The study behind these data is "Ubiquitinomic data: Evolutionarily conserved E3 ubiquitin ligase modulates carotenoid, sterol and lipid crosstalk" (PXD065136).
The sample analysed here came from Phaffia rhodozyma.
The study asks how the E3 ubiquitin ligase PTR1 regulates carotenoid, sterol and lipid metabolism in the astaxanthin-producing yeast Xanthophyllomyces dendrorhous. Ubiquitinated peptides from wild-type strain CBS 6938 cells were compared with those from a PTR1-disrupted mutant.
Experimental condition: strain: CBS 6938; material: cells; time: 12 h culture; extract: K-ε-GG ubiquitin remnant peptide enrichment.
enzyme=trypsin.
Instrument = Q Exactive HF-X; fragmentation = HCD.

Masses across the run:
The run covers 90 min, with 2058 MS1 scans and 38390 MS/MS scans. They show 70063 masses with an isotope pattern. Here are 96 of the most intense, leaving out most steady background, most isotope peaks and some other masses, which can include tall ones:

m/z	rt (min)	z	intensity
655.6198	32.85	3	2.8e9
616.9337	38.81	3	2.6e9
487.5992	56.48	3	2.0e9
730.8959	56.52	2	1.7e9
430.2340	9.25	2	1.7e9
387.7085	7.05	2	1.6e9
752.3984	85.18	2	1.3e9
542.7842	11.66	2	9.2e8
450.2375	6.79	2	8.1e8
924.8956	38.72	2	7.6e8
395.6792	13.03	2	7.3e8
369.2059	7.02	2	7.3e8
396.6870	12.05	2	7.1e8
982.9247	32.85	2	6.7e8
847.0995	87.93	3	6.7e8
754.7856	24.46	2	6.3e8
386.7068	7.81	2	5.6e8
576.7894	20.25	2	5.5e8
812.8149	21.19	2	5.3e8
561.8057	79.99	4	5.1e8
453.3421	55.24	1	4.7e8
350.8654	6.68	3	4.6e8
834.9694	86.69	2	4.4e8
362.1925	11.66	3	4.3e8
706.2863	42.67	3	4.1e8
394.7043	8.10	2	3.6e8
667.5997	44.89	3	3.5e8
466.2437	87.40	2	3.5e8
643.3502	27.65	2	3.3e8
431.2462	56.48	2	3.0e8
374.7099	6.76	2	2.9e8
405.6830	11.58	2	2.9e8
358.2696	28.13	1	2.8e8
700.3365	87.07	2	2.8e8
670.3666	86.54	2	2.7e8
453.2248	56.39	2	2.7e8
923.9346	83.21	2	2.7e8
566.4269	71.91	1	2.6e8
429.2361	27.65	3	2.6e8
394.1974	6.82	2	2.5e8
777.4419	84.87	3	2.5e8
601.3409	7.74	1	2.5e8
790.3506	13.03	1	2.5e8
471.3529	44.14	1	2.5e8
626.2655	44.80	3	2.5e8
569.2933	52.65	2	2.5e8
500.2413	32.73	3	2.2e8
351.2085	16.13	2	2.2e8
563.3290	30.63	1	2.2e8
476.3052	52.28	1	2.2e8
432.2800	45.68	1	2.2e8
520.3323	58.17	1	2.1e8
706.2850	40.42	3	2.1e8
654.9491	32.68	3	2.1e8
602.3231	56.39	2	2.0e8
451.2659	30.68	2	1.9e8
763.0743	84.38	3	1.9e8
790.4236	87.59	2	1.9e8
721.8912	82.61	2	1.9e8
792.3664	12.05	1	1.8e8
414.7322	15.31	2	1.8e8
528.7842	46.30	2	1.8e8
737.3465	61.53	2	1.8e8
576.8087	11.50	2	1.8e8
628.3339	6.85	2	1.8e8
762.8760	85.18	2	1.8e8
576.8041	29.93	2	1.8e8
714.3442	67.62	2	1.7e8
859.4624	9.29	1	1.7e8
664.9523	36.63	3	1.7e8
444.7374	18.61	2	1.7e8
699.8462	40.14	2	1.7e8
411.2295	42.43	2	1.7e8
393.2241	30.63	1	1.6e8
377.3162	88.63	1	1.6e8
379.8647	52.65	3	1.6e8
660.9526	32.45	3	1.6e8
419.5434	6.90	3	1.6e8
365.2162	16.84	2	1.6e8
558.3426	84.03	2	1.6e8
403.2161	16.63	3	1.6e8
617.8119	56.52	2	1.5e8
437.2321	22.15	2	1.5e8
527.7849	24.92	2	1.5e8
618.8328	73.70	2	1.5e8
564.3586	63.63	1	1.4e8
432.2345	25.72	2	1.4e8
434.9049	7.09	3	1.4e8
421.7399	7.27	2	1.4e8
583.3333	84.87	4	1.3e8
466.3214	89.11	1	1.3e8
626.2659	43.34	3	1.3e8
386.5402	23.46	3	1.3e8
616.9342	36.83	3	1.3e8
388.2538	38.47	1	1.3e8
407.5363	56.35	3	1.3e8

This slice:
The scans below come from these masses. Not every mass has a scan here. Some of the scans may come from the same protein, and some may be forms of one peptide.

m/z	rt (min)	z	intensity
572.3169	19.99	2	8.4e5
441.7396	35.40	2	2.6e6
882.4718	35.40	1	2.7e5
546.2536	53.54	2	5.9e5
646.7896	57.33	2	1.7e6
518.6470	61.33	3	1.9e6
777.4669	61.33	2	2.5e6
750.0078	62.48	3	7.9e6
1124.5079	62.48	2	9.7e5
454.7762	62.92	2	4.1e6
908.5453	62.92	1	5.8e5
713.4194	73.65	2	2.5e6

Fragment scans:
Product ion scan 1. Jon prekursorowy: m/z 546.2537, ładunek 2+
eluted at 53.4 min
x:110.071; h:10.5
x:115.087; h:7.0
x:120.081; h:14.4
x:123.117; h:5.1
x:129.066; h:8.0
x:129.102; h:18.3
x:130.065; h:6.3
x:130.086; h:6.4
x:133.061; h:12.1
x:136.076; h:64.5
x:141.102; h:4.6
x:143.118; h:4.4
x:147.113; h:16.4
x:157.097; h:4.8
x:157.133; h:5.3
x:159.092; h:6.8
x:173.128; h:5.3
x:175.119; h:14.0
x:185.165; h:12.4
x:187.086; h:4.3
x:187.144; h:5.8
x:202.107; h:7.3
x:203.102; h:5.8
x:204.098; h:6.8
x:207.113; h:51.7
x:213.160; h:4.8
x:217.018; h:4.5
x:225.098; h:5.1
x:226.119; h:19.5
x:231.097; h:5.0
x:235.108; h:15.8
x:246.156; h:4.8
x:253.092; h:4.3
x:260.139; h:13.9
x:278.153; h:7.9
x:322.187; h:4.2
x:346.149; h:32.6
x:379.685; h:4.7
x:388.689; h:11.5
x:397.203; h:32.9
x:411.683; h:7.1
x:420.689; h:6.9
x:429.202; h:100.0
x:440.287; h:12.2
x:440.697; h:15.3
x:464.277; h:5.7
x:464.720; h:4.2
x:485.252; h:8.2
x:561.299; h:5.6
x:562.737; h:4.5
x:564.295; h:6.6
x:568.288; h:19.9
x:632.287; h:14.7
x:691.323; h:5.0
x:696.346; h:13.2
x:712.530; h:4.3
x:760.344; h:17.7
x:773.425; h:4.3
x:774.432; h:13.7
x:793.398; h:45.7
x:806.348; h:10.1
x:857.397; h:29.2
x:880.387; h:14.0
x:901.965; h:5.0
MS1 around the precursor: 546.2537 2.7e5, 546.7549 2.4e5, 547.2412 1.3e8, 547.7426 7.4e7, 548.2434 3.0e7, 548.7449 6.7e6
Fragment matches: immonium F (120.081) | immonium Y (136.076) | y1 (175.119) | a2 (207.113) | internal-PQ (226.119) | b2 (235.108) | y2 (322.187) | y6-CH4SO 2+ (397.203) | y6-NH3 2+ (420.689) | y6 2+ (429.202) | y7 2+ (464.720) | y3 (485.252) | y4-CH4SO (568.288) | y4 (632.287) | y5-CH4SO (696.346) | y5 (760.344) | y6-CH4SO (793.398) | y6 (857.397)
Suggested sequence: YAPQM(ox)YFR - 99%
From: Elongation factor Tu (A0A0F7SMP1, Phaffia rhodozyma)

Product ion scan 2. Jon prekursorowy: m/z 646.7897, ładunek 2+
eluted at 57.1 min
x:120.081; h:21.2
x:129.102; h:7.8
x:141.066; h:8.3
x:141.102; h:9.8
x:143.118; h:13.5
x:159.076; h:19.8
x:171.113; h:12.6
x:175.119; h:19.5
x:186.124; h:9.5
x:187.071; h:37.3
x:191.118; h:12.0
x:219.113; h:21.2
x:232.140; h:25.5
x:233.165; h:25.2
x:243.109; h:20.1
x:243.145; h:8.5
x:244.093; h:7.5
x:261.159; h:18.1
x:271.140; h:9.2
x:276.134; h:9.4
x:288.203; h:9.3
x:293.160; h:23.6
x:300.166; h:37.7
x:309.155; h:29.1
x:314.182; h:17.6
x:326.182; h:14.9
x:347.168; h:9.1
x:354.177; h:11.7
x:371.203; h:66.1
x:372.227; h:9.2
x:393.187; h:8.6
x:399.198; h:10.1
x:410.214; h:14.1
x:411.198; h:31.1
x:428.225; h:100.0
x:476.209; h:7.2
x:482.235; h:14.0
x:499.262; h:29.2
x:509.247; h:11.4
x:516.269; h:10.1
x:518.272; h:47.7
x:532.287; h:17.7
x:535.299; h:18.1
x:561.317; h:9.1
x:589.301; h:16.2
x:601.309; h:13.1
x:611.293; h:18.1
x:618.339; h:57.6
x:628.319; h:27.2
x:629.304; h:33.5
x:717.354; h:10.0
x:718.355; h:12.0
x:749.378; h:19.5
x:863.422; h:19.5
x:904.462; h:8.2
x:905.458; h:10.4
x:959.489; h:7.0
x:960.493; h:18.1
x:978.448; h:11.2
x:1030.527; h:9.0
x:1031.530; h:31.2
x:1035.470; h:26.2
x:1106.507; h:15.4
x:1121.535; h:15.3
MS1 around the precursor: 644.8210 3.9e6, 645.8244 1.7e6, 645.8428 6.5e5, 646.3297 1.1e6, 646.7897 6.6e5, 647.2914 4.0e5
Fragment matches: a2 (159.076) | y1 (175.119) | b2 (187.071) | internal-AGD (244.093) | y2 (288.203) | y4 (561.317) | y5-NH3 (601.309) | y5 (618.339) | y6 (749.378) | y7 (863.422) | y8 (978.448) | y9 (1035.470) | y10 (1106.507)
Suggested sequence: GEAGDNMGC(cam)LLR - 99%
From: Elongation factor Tu (A0A0F7SMP1, Phaffia rhodozyma)

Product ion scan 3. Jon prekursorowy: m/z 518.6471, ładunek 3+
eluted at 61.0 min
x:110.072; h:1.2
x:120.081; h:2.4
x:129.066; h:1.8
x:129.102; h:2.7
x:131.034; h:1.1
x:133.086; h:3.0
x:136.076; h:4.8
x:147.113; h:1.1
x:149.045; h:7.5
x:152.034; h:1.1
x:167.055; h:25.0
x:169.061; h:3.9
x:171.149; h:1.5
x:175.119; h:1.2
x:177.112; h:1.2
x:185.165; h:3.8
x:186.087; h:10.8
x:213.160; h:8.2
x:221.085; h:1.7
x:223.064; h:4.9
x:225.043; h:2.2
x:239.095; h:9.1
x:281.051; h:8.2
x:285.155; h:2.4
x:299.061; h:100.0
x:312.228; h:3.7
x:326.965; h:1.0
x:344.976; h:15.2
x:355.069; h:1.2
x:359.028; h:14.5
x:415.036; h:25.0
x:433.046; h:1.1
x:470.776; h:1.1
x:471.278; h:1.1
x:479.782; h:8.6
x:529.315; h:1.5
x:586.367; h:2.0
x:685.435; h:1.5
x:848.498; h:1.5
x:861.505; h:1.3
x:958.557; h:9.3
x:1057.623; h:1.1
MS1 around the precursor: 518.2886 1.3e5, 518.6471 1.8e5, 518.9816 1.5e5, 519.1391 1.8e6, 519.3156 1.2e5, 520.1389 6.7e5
Fragment matches: y1-H2O (129.102) | y1 (147.113) | b2-NH3 (169.061) | b2 (186.087) | b3 (285.155) | y9-H2O 2+ (470.776) | y9-H2O 2+ 13C (471.278) | y9 2+ (479.782) | y10 2+ (529.315) | y8 (861.505) | y9 (958.557) | y10 (1057.623)
Suggested sequence: GQVIVVPGTIESVKK - 90%
From: Elongation factor Tu (A0A0F7SMP1, Phaffia rhodozyma)

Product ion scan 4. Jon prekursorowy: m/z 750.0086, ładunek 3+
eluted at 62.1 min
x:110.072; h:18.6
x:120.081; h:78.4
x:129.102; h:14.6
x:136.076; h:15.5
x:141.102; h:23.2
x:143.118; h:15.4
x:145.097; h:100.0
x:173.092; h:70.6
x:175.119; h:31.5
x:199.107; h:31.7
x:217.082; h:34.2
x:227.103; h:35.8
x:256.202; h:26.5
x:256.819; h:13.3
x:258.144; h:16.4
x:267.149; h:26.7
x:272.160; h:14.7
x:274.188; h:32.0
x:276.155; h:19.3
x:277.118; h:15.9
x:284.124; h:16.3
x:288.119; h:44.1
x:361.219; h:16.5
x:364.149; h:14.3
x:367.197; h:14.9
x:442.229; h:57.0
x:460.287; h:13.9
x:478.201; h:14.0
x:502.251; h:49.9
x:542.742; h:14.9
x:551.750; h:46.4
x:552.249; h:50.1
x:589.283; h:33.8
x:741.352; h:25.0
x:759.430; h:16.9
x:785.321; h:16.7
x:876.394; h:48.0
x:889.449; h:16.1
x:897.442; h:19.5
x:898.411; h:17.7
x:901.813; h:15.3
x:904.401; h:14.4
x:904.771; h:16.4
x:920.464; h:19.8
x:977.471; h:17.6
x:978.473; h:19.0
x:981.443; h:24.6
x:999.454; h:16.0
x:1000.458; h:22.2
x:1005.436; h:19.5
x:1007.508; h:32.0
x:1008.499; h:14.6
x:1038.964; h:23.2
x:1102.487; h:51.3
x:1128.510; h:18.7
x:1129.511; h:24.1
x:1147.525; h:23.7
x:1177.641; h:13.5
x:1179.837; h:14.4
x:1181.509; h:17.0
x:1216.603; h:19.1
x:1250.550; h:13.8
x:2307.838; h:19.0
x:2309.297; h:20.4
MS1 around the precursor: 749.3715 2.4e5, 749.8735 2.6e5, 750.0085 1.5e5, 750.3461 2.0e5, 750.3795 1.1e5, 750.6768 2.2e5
Fragment matches: immonium H (110.072) | immonium F (120.081) | y1-H2O (129.102) | a2 (145.097) | b2 (173.092) | internal-PE-CO (199.107) | internal-ES (217.082) | internal-PE (227.103) | y2-H2O (258.144) | y2 (276.155) | internal-PEG (284.124) | b3 (288.119) | y4 (502.251) | y10-H2O 2+ (542.742) | y10 2+ (551.750) | y10 2+ 13C (552.249) | y5 (589.283) | b7 (785.321) | y8 (876.394) | b8 (898.411) | b9-H2O (981.443) | b9 (999.454) | y9 (1005.436) | y10 (1102.487) | b10-H2O (1128.510) | b10-H2O 13C (1129.511)
Suggested sequence: TADVTC(cam)HLTFPEGTESPEEK - 99%
From: Elongation factor Tu (A0A0F7SMP1, Phaffia rhodozyma)

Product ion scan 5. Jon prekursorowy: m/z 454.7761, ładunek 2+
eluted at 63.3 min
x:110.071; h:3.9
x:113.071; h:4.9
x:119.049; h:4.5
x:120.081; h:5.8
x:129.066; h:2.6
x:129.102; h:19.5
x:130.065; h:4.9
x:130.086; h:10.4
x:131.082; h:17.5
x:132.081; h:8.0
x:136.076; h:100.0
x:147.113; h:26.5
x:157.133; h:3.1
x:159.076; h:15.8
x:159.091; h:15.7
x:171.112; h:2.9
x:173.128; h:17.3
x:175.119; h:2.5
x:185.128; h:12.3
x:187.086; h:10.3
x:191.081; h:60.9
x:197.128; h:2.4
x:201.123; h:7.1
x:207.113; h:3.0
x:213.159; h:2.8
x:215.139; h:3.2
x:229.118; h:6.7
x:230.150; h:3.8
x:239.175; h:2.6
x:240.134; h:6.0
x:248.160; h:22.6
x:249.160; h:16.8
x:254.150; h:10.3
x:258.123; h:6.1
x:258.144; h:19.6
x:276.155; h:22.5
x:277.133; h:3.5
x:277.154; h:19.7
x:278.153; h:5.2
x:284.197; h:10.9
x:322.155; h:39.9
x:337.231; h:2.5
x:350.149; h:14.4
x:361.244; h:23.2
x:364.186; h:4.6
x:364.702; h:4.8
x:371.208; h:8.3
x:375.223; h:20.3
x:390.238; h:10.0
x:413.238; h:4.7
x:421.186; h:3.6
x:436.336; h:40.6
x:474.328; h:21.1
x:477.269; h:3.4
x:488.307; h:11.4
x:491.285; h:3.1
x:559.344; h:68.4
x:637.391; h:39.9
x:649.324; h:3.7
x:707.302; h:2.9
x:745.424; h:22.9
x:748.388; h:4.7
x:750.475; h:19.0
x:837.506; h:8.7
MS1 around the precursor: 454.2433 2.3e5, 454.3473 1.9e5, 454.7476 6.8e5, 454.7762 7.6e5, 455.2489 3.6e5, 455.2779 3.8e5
Fragment matches: y1-H2O (129.102) | y1-NH3 (130.086) | a2 (131.082) | immonium Y (136.076) | y1 (147.113) | b2 (159.076) | y2-H2O (230.150) | y2 (248.160) | b3-H2O (254.150) | y3 (361.244) | internal-SLY (364.186) | internal-LYI (390.238) | y4 (474.328) | internal-SLYI (477.269) | internal-YILT (491.285) | y5 (637.391) | y6 (750.475) | y7 (837.506)
Suggested sequence: ASLYILTK - 99%
From: Elongation factor Tu (A0A0F7SMP1, Phaffia rhodozyma)
Further peaks fit a co-eluting peptide: YWALVEK, charge 2, m/z 454.75; its peaks: y2 (276.155) | b2 (350.149) | y3 (375.223) | b3 (421.186) | y4 (488.307) | y5 (559.344) | y6 (745.424)

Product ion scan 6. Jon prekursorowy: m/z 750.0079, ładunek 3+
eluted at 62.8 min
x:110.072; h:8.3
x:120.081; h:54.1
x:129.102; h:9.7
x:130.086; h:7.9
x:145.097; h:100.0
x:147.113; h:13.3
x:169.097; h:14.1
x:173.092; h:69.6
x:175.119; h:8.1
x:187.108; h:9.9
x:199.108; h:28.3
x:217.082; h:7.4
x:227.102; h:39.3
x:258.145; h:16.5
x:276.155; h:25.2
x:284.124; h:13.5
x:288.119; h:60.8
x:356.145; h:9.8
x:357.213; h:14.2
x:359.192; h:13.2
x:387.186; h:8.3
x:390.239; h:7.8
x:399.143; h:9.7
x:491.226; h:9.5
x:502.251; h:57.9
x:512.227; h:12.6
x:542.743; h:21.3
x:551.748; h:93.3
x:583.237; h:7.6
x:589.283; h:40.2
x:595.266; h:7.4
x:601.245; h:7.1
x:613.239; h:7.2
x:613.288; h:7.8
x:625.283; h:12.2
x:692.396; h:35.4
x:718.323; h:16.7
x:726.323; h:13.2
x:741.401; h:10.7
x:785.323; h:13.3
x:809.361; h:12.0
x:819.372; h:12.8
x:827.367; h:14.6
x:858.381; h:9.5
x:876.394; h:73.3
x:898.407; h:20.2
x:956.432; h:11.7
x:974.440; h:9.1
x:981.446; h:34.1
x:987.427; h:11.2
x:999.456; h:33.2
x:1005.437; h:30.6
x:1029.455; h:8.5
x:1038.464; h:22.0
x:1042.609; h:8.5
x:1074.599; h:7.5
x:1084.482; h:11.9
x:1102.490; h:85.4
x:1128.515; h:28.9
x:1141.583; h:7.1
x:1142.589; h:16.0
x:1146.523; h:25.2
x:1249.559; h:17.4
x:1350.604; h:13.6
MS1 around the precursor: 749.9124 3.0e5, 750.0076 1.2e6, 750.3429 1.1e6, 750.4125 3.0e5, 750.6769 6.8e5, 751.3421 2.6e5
Same precursor as scan 4. The peaks in common include that scan's b9, y2, y4, y5, y8, y9, y10 and y10 2+.
Fragment matches: immonium H (110.072) | immonium F (120.081) | y1-H2O (129.102) | y1-NH3 (130.086) | a2 (145.097) | y1 (147.113) | b2 (173.092) | internal-PE-CO (199.108) | internal-ES (217.082) | internal-PE (227.102) | y2-H2O (258.145) | y2 (276.155) | internal-PEG (284.124) | b3 (288.119) | internal-PEE (356.145) | a4 (359.192) | b4 (387.186) | internal-TC(cam)H (399.143) | b9-H2O 2+ (491.226) | y4 (502.251) | internal-TC(cam)HL (512.227) | y10-H2O 2+ (542.743) | y10 2+ (551.748) | y5 (589.283) | internal-PEGTES (601.245) | b11-H2O 2+ (613.288) | y11 2+ (625.283) | y6 (718.323) | b7 (785.323) | y7 (819.372) | y8-H2O (858.381) | y8 (876.394) | b8 (898.407) | b9-H2O (981.446) | y9-H2O (987.427) | b9 (999.456) | y9 (1005.437) | y18-H2O 2+ (1029.455) | y18 2+ (1038.464) | y10-H2O (1084.482) | y10 (1102.490) | b10-H2O (1128.515) | b10 (1146.523) | y11 (1249.559) | y12 (1350.604)
Suggested sequence: TADVTC(cam)HLTFPEGTESPEEK - 99%
From: Elongation factor Tu (A0A0F7SMP1, Phaffia rhodozyma)

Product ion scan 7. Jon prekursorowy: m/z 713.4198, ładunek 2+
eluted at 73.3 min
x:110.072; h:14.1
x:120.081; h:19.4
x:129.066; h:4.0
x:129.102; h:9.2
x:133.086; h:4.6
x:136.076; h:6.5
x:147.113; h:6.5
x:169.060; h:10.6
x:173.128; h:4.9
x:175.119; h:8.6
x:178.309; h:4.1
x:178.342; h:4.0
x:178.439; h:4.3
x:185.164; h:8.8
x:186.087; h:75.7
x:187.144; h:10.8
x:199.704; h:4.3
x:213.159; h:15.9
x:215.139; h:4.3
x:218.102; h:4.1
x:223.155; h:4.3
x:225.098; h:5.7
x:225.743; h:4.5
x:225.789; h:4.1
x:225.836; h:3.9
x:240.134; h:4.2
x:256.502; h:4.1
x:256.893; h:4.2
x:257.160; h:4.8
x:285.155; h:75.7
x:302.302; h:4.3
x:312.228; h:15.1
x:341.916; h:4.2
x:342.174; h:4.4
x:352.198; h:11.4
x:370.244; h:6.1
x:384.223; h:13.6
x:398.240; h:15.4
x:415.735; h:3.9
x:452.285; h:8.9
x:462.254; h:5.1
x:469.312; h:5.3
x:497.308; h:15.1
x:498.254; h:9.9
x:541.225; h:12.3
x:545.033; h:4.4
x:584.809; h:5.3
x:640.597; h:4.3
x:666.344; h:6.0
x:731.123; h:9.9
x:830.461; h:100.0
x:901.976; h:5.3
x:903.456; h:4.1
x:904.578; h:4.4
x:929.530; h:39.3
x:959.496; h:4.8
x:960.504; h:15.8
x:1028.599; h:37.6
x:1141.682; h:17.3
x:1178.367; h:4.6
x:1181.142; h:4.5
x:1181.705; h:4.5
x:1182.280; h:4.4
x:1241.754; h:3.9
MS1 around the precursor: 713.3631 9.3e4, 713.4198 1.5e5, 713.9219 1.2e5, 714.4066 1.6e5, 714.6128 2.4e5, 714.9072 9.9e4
Compared with scan 3, this peptide measures about 128.09 Da lighter. Recurring here: scan 3's b2, b3 and y1. Moved by the same mass, divided by the ion's charge: scan 3's y9 to 830.461 (y8 here), y9 2+ to 415.735 (y8 2+ here), y10 to 929.530 (y9 here).
Fragment matches: y1-H2O (129.102) | y1 (147.113) | b2-NH3 (169.060) | internal-VI-CO (185.164) | b2 (186.087) | internal-TI-CO (187.144) | internal-VI (213.159) | internal-TI (215.139) | a3 (257.160) | b3 (285.155) | internal-VIV (312.228) | a4 (370.244) | b4 (398.240) | y8 2+ (415.735) | y4 (462.254) | a5 (469.312) | b5 (497.308) | internal-PGTIE (498.254) | y8 (830.461) | y9 (929.530) | y10 (1028.599) | y11 (1141.682)
Suggested sequence: GQVIVVPGTIESVK - 99%
From: Elongation factor Tu (A0A0F7SMP1, Phaffia rhodozyma)

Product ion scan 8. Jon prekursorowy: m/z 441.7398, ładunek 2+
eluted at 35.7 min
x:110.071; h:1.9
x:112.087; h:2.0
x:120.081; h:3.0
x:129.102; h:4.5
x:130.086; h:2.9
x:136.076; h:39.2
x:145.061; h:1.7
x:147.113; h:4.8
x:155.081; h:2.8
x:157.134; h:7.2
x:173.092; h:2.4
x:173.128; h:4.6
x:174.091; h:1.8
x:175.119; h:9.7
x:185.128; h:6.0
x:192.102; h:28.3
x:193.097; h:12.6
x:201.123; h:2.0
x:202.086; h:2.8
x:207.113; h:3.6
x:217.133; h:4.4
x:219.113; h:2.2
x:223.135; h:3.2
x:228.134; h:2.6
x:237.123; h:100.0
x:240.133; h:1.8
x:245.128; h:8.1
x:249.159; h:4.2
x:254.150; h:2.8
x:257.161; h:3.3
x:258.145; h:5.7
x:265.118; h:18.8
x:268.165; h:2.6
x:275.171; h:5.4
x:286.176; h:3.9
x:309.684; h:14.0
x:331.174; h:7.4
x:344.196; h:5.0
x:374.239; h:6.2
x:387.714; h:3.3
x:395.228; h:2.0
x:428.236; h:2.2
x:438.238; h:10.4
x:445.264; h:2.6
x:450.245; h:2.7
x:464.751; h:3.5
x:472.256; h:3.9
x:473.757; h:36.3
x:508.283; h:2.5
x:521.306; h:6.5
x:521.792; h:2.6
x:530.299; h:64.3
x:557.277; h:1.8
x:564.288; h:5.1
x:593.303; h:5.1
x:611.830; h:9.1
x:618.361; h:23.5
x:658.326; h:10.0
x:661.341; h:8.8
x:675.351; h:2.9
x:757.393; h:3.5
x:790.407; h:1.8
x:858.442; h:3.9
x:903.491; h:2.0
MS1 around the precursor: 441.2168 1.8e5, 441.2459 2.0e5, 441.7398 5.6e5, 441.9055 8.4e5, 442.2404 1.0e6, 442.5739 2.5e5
Fragment matches: immonium F (120.081) | y1-H2O (129.102) | y1-NH3 (130.086) | immonium Y (136.076) | y1 (147.113) | internal-PF-CO (217.133) | internal-VQ (228.134) | a2 (237.123) | internal-PF (245.128) | y2-H2O (257.161) | y2-NH3 (258.145) | b2 (265.118) | y2 (275.171) | y5 2+ (309.684) | internal-PFV (344.196) | y3 (374.239) | internal-PFVQ (472.256) | y4 (521.306) | y5 (618.361)
Suggested sequence: YTPFVQK - 99%
From: Elongation factor Tu (A0A0F7SMP1, Phaffia rhodozyma)

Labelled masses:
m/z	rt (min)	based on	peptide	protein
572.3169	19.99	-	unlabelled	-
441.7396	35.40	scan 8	YTPFVQK	Elongation factor Tu (A0A0F7SMP1)
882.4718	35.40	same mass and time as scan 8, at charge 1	YTPFVQK	Elongation factor Tu (A0A0F7SMP1)
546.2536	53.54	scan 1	YAPQM(ox)YFR	Elongation factor Tu (A0A0F7SMP1)
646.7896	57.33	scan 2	GEAGDNMGC(cam)LLR	Elongation factor Tu (A0A0F7SMP1)
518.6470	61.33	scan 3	GQVIVVPGTIESVKK	Elongation factor Tu (A0A0F7SMP1)
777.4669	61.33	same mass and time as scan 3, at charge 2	GQVIVVPGTIESVKK	Elongation factor Tu (A0A0F7SMP1)
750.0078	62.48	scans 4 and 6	TADVTC(cam)HLTFPEGTESPEEK	Elongation factor Tu (A0A0F7SMP1)
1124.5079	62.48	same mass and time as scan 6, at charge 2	TADVTC(cam)HLTFPEGTESPEEK	Elongation factor Tu (A0A0F7SMP1)
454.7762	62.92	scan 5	ASLYILTK	Elongation factor Tu (A0A0F7SMP1)
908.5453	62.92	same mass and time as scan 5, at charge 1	ASLYILTK	Elongation factor Tu (A0A0F7SMP1)
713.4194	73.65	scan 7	GQVIVVPGTIESVK	Elongation factor Tu (A0A0F7SMP1)

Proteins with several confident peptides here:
- Scans 1, 2, 3, 4, 5, 6, 7 and 8: 7 peptides of Elongation factor Tu (A0A0F7SMP1, Phaffia rhodozyma). These scans cover residues 341-352, 362-376, 379-386 and 392-426 of its 482 residues.